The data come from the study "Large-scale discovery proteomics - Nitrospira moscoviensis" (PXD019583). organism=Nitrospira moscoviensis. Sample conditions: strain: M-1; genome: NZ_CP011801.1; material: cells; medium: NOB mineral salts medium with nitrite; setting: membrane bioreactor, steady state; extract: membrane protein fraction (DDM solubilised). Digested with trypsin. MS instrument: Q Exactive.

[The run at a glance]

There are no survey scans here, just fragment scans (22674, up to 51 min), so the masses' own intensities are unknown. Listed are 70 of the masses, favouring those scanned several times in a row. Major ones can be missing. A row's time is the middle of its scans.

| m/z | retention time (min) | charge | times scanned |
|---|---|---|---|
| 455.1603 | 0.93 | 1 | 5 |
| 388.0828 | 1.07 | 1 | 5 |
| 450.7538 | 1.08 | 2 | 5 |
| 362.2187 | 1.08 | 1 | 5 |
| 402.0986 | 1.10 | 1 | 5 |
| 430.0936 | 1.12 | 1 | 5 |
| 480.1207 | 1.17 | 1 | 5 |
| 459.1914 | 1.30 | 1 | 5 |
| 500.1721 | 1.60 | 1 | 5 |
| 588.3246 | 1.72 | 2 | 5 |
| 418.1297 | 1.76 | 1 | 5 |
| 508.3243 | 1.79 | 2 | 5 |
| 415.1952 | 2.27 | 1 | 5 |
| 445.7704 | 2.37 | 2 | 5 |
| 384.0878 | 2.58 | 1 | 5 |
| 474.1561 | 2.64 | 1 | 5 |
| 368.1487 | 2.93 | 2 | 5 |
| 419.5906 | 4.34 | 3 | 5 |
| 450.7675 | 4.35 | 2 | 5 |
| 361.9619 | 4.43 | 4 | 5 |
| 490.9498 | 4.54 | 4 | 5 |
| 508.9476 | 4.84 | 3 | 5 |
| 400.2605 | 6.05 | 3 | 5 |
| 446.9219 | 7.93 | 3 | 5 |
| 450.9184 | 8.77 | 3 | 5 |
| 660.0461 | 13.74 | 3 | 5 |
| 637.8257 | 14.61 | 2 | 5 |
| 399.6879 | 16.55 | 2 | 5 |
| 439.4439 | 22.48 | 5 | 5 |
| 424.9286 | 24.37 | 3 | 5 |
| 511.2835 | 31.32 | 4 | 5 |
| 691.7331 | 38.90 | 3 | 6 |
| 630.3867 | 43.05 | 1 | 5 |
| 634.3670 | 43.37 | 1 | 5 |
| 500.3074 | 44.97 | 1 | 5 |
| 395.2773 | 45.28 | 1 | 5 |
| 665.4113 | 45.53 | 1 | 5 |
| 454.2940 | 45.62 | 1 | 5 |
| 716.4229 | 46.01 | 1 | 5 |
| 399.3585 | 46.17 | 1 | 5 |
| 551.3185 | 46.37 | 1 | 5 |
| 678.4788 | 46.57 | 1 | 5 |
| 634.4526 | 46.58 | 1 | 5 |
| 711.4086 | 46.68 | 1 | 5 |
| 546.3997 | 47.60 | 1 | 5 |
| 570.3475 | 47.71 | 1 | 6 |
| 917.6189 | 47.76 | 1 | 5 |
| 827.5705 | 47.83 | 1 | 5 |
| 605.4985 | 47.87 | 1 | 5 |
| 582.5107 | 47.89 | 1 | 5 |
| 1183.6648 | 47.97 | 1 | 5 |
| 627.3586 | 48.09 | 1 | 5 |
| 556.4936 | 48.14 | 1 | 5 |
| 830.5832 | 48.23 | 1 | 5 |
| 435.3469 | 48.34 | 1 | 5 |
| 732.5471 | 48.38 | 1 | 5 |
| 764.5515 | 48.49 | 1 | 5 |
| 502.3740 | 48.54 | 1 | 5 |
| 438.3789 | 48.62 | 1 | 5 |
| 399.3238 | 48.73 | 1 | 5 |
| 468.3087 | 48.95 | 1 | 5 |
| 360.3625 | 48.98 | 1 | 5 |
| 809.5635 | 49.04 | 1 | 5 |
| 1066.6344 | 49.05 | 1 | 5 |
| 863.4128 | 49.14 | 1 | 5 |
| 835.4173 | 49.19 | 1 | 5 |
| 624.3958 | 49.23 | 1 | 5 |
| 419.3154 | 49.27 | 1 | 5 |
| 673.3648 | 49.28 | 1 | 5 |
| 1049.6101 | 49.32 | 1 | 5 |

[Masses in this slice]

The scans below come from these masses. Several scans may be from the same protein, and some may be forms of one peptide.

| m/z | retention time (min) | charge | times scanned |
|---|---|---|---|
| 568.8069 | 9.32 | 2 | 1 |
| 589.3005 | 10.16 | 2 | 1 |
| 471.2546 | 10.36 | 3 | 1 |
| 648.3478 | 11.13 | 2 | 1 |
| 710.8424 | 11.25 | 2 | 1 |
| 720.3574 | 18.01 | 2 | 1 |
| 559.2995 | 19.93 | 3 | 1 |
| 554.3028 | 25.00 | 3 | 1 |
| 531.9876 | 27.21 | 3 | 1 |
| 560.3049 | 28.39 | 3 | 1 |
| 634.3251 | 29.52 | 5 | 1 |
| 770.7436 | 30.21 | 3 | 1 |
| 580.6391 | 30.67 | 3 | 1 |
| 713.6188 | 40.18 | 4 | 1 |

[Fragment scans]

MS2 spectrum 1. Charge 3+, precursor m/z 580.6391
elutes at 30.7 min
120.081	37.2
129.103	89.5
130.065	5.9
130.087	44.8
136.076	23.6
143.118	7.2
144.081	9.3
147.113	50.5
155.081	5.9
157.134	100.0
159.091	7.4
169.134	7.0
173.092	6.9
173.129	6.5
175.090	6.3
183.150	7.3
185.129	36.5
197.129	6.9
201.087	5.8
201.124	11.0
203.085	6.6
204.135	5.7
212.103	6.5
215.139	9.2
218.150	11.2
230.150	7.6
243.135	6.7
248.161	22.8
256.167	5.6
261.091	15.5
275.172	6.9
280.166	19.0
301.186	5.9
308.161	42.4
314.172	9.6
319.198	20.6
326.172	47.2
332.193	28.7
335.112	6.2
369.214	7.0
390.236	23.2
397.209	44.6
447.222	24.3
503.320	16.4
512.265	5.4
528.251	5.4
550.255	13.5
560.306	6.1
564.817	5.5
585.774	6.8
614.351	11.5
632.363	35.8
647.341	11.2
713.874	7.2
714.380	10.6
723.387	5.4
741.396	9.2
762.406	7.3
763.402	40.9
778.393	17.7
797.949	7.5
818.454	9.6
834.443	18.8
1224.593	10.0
Interpretation: AIEAFERYLSLN[Deamidated]GGAK
Assignment confidence: secure, 99%
Marked peaks: 120.081 Imm-F, 129.103 y_1-H2O+, 130.087 y_1-NH3+, 136.076 Imm-Y, 147.113 y_1+, 157.134 a_2+, 185.129 b_2+, 201.124 y_2-NH3+, 218.150 y_2+, 275.172 y_3+, 314.172 b_3+, 332.193 y_4+, 447.222 y_5+, 560.306 y_6+, 647.341 y_7+, 713.874 y_13++, 714.380 y_13++ 13C, 778.393 y_14++

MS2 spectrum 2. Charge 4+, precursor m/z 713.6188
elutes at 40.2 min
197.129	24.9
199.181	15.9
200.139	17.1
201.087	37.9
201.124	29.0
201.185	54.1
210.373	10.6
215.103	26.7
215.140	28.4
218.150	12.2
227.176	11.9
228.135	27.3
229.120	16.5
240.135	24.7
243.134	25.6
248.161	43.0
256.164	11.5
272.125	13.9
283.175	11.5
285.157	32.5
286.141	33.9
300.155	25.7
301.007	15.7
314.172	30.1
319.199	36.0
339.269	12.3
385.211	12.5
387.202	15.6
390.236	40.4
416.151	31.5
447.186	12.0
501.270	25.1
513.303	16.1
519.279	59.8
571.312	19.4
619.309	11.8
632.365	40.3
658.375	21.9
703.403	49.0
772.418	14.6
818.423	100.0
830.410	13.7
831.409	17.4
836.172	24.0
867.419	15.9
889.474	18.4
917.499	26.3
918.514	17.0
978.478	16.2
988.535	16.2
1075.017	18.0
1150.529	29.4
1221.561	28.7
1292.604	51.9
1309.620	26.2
Interpretation: ANVFERNFGDAAKELAEAVDALEAATK isolated at M+1
Assignment confidence: secure, 99%
Marked peaks: 200.139 internal-AK, 201.087 internal-AE, 215.103 internal-VD, 215.140 internal-EL-CO, 243.134 internal-EL, 248.161 y_2+, 272.125 internal-AEA, 285.157 b_3+, 286.141 internal-AVD, 300.155 internal-EAV, 314.172 internal-ELA, 319.199 y_3+, 385.211 internal-LAEA, 390.236 y_4+, 501.270 y_5-H2O+, 519.279 y_5+, 632.365 y_6+, 703.403 y_7+, 818.423 y_8+, 831.409 b_7+, 917.499 y_9+, 978.478 b_8+, 988.535 y_10+, 1150.529 b_10+, 1221.561 b_11+, 1292.604 b_12+

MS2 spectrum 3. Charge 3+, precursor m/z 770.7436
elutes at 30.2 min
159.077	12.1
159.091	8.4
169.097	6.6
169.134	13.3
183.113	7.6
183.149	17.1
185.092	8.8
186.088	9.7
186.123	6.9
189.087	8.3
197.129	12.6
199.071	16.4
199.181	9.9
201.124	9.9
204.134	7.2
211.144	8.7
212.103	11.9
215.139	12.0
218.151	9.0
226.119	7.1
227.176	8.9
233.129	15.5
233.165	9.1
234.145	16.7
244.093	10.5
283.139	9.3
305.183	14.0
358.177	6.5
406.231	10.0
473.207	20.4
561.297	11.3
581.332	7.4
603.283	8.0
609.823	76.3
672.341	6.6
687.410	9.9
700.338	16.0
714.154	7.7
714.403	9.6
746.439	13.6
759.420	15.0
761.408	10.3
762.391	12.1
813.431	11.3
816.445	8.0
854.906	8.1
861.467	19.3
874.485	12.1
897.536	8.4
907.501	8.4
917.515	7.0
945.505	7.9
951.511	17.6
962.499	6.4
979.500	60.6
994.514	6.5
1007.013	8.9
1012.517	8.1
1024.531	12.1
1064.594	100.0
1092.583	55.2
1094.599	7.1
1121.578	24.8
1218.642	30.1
Interpretation: VARFVGEYGLPPYDAGVLTASK
Assignment confidence: probable, 90%
Marked peaks: 234.145 y_2+, 244.093 internal-DAG, 305.183 y_3+, 358.177 internal-PPY, 406.231 y_4+, 473.207 internal-PPYD, 561.297 y_11++, 609.823 y_12++, 746.439 y_8+, 759.420 b_7+, 861.467 y_9+, 951.511 a_9+, 979.500 b_9+, 994.514 b_19-H2O++, 1024.531 y_10+, 1064.594 a_10+, 1092.583 b_10+, 1121.578 y_11+, 1218.642 y_12+

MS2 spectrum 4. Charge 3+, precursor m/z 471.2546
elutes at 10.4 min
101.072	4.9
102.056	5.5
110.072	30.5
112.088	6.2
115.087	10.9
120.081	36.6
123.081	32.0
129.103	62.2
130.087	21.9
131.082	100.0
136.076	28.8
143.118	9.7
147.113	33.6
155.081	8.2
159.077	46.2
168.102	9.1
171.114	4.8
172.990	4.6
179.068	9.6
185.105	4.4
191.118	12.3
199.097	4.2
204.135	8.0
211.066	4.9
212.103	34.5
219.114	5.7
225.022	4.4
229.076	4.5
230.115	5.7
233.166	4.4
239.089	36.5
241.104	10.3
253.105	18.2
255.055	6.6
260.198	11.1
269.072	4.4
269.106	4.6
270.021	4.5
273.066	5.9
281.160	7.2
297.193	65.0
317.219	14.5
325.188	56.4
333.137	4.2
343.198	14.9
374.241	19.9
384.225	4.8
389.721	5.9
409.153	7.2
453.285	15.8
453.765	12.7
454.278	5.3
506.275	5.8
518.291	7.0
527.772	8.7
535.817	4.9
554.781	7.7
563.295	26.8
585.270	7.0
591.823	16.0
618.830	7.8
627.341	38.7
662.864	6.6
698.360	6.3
Interpretation: SAAFEARYVRNK
Assignment confidence: secure, 99%
Marked peaks: 102.056 Imm-E, 112.088 Imm-R-NH3, 120.081 Imm-F, 129.103 y_1-H2O+, 130.087 y_1-NH3+, 131.082 y_2++, 136.076 Imm-Y, 147.113 y_1+, 159.077 b_2+, 212.103 b_3-H2O+, 230.115 b_3+, 453.765 y_7++, 518.291 y_8++, 591.823 y_9++, 618.830 y_10-NH3++, 627.341 y_10++, 662.864 y_11++

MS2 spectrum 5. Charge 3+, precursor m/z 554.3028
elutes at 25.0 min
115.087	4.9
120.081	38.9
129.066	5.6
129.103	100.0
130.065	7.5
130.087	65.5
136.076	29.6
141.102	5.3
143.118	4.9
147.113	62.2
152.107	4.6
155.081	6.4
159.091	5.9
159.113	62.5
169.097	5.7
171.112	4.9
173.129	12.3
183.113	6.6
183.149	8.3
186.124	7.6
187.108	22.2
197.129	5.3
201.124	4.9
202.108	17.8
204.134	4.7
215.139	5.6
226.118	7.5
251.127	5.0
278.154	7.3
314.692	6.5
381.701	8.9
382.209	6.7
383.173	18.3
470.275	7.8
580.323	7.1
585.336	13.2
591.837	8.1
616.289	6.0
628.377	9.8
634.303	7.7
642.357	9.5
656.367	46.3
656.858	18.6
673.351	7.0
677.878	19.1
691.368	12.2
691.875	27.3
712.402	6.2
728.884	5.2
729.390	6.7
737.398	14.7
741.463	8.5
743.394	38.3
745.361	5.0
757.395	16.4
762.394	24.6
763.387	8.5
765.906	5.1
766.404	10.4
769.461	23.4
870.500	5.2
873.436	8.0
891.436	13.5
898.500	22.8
Interpretation: SVIREALEAGREAMK isolated at M+1
Assignment confidence: secure, 99%
Marked peaks: 129.066 internal-AG, 129.103 y_1-H2O+, 130.087 y_1-NH3+, 147.113 y_1+, 159.113 a_2+, 169.097 b_2-H2O+, 187.108 b_2+, 278.154 y_2+, 381.701 y_7++, 470.275 internal-IREA, 585.336 b_5+, 591.837 b_11++, 673.351 y_6-H2O+, 691.875 b_13++, 728.884 y_13-NH3++, 729.390 y_13-NH3++ 13C, 737.398 y_13++, 741.463 a_7+, 745.361 y_7-NH3+, 757.395 b_14++, 762.394 y_7+, 769.461 b_7+, 891.436 y_8+, 898.500 b_8+

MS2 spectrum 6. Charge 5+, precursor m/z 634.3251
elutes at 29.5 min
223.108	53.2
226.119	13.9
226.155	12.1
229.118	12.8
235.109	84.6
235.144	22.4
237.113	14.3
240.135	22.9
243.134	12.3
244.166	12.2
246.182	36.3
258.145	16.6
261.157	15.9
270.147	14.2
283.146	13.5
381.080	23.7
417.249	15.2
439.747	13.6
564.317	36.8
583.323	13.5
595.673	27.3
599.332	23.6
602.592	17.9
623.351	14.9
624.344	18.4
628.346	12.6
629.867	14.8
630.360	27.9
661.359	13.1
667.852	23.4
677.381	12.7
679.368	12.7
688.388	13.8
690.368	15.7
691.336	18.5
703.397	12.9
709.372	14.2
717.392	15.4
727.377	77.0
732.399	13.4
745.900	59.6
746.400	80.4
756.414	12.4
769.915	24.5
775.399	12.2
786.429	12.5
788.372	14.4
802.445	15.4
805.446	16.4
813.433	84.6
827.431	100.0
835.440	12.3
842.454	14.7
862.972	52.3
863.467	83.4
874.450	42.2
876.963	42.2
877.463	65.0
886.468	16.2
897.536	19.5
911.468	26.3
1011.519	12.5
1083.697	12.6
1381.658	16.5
Interpretation: AYVTEAIRHGLAIGHGHGPTDHFYFLER isolated at M+3
Assignment confidence: probable, 90%
Marked peaks: 235.109 b_2+, 417.249 y_3+, 564.317 y_4+, 691.336 y_11++, 709.372 y_5-H2O+, 727.377 y_5+, 786.429 b_15-H2O++, 788.372 y_13++, 874.450 y_6+, 886.468 b_8-H2O+, 1011.519 y_7+, 1381.658 y_11+

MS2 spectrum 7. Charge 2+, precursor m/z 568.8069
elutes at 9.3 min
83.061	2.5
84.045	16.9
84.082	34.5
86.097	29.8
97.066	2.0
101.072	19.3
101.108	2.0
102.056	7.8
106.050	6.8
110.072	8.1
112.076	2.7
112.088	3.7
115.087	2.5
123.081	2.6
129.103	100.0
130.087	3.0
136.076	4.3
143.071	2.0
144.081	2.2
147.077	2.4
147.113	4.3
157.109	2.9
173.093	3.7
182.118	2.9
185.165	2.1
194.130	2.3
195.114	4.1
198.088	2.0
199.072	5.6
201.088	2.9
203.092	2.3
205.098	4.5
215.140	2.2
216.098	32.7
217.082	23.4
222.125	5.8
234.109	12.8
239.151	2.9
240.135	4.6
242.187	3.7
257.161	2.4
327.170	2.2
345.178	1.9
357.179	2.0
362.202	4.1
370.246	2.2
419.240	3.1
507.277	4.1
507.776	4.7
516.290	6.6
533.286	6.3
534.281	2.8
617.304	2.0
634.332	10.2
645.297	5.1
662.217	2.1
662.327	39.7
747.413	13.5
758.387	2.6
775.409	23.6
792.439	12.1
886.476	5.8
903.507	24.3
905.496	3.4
Interpretation: RYVNELKQS
Assignment confidence: secure, 99%
Marked peaks: 84.045 Imm-E-H2O, 84.082 Imm-K-NH3, 86.097 Imm-L/I, 101.072 Imm-Q, 101.108 Imm-K, 102.056 Imm-E, 106.050 y_1+, 112.088 Imm-R-NH3, 136.076 Imm-Y, 216.098 y_2-H2O+, 217.082 y_2-NH3+, 234.109 y_2+, 242.187 internal-LK, 257.161 internal-KQ, 345.178 y_3-NH3+, 357.179 internal-NEL, 362.202 y_3+, 370.246 internal-LKQ, 419.240 b_3+, 507.277 b_8-H2O++, 507.776 b_8-NH3++, 516.290 b_8++, 533.286 b_4+, 634.332 a_5+, 645.297 b_5-NH3+, 662.327 b_5+, 747.413 a_6+, 758.387 b_6-NH3+, 775.409 b_6+, 886.476 b_7-NH3+, 903.507 b_7+

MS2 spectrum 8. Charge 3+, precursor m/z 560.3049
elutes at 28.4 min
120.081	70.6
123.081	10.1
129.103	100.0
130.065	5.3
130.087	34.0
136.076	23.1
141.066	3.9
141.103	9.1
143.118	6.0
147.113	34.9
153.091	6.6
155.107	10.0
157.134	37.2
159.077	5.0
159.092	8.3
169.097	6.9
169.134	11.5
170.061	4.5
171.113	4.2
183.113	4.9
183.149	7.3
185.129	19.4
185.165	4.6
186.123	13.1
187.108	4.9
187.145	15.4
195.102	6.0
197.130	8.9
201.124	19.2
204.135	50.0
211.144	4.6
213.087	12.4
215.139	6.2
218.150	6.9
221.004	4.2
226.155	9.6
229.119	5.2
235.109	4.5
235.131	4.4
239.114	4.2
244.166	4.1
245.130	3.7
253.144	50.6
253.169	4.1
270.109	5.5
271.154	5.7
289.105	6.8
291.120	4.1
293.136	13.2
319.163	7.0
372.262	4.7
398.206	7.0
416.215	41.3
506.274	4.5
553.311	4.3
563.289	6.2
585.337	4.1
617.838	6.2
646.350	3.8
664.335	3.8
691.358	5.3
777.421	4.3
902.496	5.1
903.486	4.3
Interpretation: LALM[Oxidation]GRPFLTFPDGK
Assignment confidence: secure, 99%
Marked peaks: 120.081 Imm-F, 129.103 y_1-H2O+, 130.087 y_1-NH3+, 147.113 y_1+, 157.134 a_2+, 185.129 b_2+, 186.123 y_2-H2O+, 187.108 y_2-NH3+, 187.145 internal-LT-CO, 197.130 internal-LT-H2O, 204.135 y_2+, 213.087 internal-PD, 215.139 internal-LT, 245.130 internal-PF, 270.109 internal-PDG, 319.163 y_3+, 398.206 y_4-H2O+, 416.215 y_4+, 563.289 y_5+, 617.838 y_11++, 664.335 y_6+, 691.358 y_12++, 777.421 y_7+, 902.496 b_8+

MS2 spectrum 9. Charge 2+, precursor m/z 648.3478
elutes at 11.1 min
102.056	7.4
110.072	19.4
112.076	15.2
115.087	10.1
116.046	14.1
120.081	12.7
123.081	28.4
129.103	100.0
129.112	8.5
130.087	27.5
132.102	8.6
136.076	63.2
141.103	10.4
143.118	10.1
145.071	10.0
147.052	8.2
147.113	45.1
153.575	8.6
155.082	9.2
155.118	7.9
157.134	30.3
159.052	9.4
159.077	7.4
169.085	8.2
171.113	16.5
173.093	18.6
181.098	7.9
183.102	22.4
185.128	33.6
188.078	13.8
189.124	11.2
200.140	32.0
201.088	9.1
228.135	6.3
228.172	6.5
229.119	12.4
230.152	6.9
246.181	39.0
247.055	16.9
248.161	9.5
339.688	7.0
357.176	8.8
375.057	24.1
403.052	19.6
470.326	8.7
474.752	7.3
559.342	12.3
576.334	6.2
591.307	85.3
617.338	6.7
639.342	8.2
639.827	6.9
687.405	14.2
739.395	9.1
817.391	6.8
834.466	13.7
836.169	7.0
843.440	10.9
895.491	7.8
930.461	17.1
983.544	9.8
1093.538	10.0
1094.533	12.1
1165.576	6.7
Interpretation: no peptide assigned

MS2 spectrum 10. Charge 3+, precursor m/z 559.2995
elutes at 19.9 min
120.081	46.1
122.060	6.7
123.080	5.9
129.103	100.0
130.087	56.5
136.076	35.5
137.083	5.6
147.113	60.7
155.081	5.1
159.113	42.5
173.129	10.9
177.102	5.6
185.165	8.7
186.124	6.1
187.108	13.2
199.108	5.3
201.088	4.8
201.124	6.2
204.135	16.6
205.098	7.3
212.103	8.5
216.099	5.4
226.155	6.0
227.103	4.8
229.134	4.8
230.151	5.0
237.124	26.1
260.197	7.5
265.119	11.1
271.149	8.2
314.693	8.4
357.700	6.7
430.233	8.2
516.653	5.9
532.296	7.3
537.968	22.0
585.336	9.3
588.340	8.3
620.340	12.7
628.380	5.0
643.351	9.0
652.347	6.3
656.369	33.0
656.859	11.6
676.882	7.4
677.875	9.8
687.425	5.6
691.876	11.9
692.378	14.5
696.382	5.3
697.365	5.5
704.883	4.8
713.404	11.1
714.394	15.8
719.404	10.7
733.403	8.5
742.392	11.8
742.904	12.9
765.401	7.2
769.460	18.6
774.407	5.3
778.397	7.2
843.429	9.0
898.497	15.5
Interpretation: SVIREALEAGREAM[Oxidation]K
Assignment confidence: secure, 99%
Marked peaks: 129.103 y_1-H2O+, 130.087 y_1-NH3+, 147.113 y_1+, 159.113 a_2+, 187.108 b_2+, 230.151 y_2-CH4SO+, 430.233 y_4-CH4SO+, 537.968 p-CH4SO+++, 585.336 b_5+, 628.380 a_6+, 643.351 y_6-CH4SO+, 656.369 b_6+, 691.876 b_13++, 692.378 b_13++ 13C, 714.394 y_7-CH4SO+, 765.401 b_14++, 769.460 b_7+, 778.397 y_7+, 843.429 y_8-CH4SO+, 898.497 b_8+

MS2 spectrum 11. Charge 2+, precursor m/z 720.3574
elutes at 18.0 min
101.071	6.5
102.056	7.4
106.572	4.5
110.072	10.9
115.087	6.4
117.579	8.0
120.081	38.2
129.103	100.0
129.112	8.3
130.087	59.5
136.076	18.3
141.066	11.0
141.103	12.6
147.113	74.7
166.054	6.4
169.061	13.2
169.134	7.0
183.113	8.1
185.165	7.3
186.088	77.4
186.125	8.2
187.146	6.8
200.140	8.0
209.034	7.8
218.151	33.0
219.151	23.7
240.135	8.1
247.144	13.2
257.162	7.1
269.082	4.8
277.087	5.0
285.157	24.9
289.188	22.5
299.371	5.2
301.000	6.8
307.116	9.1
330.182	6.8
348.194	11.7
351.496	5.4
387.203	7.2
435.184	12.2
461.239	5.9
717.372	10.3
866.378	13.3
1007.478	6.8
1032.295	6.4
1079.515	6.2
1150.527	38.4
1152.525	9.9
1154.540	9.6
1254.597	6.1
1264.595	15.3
Interpretation: ANVFERNFGDAAK isolated at M+1
Assignment confidence: secure, 99%
Marked peaks: 102.056 Imm-E, 120.081 Imm-F, 129.103 y_1-H2O+, 129.112 Imm-R, 130.087 y_1-NH3+, 147.113 y_1+, 169.061 b_2-NH3+, 186.088 b_2+, 200.140 y_2-H2O+, 218.151 y_2+, 219.151 internal-VF-CO, 247.144 internal-VF, 257.162 a_3+, 285.157 b_3+, 289.188 y_3+, 461.239 y_5+, 717.372 b_6+, 1150.527 b_10+

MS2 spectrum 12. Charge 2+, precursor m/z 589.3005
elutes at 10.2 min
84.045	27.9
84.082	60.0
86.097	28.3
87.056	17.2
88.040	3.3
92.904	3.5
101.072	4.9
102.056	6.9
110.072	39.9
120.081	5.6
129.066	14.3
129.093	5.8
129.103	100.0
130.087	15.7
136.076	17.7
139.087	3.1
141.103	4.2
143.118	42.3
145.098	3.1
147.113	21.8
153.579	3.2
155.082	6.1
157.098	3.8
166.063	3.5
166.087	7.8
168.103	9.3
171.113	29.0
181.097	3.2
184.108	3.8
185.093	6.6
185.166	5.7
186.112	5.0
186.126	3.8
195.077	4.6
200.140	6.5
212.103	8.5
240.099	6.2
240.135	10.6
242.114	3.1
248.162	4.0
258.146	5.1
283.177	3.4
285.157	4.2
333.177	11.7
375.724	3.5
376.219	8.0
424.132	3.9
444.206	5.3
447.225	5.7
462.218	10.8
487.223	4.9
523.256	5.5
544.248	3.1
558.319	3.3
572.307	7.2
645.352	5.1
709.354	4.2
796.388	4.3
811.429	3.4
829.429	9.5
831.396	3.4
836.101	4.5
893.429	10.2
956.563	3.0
Interpretation: AVNPSSVM[Oxidation]GATK
Assignment confidence: secure, 99%
Marked peaks: 84.082 Imm-K-NH3, 87.056 Imm-N, 129.103 y_1-H2O+, 130.087 y_1-NH3+, 143.118 a_2+, 147.113 y_1+, 171.113 b_2+, 248.162 y_2+, 285.157 b_3+, 376.219 y_4+, 447.225 y_9++, 523.256 y_5+, 709.354 y_7+, 796.388 y_8+, 893.429 y_9+

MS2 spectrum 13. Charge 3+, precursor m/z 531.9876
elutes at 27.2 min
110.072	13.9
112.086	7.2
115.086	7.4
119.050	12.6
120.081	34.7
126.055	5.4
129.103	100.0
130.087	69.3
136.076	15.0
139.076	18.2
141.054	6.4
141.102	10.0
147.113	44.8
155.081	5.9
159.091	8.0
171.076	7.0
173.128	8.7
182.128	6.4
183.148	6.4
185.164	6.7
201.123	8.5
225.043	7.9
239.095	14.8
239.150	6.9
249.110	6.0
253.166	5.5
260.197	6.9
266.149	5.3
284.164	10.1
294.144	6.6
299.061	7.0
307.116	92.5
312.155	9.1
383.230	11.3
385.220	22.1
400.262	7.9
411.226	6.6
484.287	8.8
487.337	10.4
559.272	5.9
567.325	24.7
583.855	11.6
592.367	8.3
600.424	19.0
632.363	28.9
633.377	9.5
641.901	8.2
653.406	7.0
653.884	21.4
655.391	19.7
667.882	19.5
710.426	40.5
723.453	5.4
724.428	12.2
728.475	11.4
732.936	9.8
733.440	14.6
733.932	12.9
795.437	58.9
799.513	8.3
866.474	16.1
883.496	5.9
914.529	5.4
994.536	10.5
Interpretation: [Gln->pyro-Glu]-QSLVRIDAQIRALK
Assignment confidence: secure, 99%
Marked peaks: 112.086 Imm-R-NH3, 129.103 y_1-H2O+, 130.087 y_1-NH3+, 147.113 y_1+, 171.076 a_2+, 173.128 internal-SL-CO, 201.123 internal-SL, 260.197 y_2+, 284.164 b_5++, 294.144 b_3-H2O+, 312.155 b_3+, 383.230 a_4+, 385.220 internal-RID, 400.262 y_7++, 411.226 b_4+, 484.287 internal-VRID, 487.337 y_4+, 567.325 b_5+, 583.855 y_10-NH3++, 592.367 y_10++, 600.424 y_5+, 632.363 b_11++, 641.901 y_11++, 667.882 b_12++, 724.428 b_13++, 728.475 y_6+, 733.440 y_13-NH3++, 795.437 b_7+, 799.513 y_7+, 866.474 b_8+, 994.536 b_9+

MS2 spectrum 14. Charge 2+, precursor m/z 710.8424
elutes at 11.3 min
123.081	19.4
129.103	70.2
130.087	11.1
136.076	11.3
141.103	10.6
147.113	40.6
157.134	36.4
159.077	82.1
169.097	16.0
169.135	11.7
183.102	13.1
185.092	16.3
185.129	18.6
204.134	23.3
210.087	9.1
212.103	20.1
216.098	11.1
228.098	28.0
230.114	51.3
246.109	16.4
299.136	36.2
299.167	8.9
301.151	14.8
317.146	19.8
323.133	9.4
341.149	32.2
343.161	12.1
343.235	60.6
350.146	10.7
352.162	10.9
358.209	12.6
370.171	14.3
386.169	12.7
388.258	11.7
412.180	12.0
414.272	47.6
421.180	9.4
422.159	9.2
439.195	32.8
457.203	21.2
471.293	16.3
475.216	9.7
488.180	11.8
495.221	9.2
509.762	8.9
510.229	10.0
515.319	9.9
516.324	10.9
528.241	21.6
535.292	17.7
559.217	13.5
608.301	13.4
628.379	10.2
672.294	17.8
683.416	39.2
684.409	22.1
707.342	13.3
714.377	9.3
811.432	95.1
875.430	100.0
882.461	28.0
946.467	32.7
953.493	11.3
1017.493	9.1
Interpretation: TGASSAAPAGDM[Oxidation]ALGK
Assignment confidence: secure, 99%
Marked peaks: 129.103 y_1-H2O+, 130.087 y_1-NH3+, 147.113 y_1+, 159.077 b_2+, 204.134 y_2+, 212.103 b_3-H2O+, 216.098 internal-GAS, 228.098 internal-ASS-H2O, 230.114 b_3+, 246.109 internal-ASS, 299.136 b_4-H2O+, 317.146 b_4+, 341.149 internal-PAGD, 386.169 b_5-H2O+, 388.258 y_4+, 457.203 b_6-H2O+, 471.293 y_5-CH4SO+, 475.216 b_6+, 488.180 internal-PAGDM[Oxidation], 528.241 b_7-H2O+, 535.292 y_5+, 559.217 internal-PAGDM[Oxidation]A, 707.342 y_7+, 714.377 y_8-CH4SO+, 811.432 y_9-CH4SO+, 875.430 y_9+, 946.467 y_10+

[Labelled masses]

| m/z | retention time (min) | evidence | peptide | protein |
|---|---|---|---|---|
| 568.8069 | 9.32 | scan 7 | RYVNELKQS | Peptidase M48 domain-containing protein (A0A0K2G986) |
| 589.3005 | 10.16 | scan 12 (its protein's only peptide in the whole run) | AVNPSSVM[Oxidation]GATK | epsC (rests on one peptide) |
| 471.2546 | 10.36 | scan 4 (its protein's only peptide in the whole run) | SAAFEARYVRNK | HEAT repeat domain-containing protein (A0A0K2GD76) (rests on one peptide) |
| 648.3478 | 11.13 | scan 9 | not assigned | - |
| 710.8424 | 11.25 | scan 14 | TGASSAAPAGDM[Oxidation]ALGK | Uncharacterized protein (A0A0K2GGF5) |
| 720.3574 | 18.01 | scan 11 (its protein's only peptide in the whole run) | ANVFERNFGDAAK isolated at M+1 | Uncharacterized protein (A0A0K2G9G2) (rests on one peptide) |
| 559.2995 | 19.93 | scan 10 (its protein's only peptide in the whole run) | SVIREALEAGREAM[Oxidation]K | YtxH domain-containing protein (A0A0K2GGS7) (rests on one peptide) |
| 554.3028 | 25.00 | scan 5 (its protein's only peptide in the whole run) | SVIREALEAGREAMK isolated at M+1 | YtxH domain-containing protein (A0A0K2GGS7) (rests on one peptide) |
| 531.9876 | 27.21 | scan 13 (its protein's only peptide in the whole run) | [Gln->pyro-Glu]-QSLVRIDAQIRALK | RCK C-terminal domain-containing protein (A0A0K2GBZ5) (rests on one peptide) |
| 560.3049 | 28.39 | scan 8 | LALM[Oxidation]GRPFLTFPDGK | Uncharacterized protein (A0A0K2GGF5) |
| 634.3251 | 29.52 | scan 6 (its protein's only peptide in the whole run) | AYVTEAIRHGLAIGHGHGPTDHFYFLER isolated at M+3 | thiD (rests on one peptide) |
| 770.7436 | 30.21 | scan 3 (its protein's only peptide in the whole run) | VARFVGEYGLPPYDAGVLTASK | gatB (rests on one peptide) |
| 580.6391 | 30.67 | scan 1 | AIEAFERYLSLN[Deamidated]GGAK | Peptidase M48 domain-containing protein (A0A0K2G986) |
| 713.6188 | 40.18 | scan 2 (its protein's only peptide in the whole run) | ANVFERNFGDAAKELAEAVDALEAATK isolated at M+1 | Uncharacterized protein (A0A0K2G9G2) (rests on one peptide) |

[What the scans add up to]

- Scans 1 and 7: 2 peptides of Peptidase M48 domain-containing protein (NITMOv2_1069, A0A0K2G986). These scans cover residues 390-405 and 412-420 of its 420 residues.
- Scans 2 and 11: 2 peptides of Uncharacterized protein (NITMOv2_1180, A0A0K2G9G2). These scans cover residues 76-102 of its 151 residues.
- Scans 8 and 14: 2 peptides of Uncharacterized protein (NITMOv2_3651, A0A0K2GGF5). These scans cover residues 154-168 and 336-351 of its 356 residues.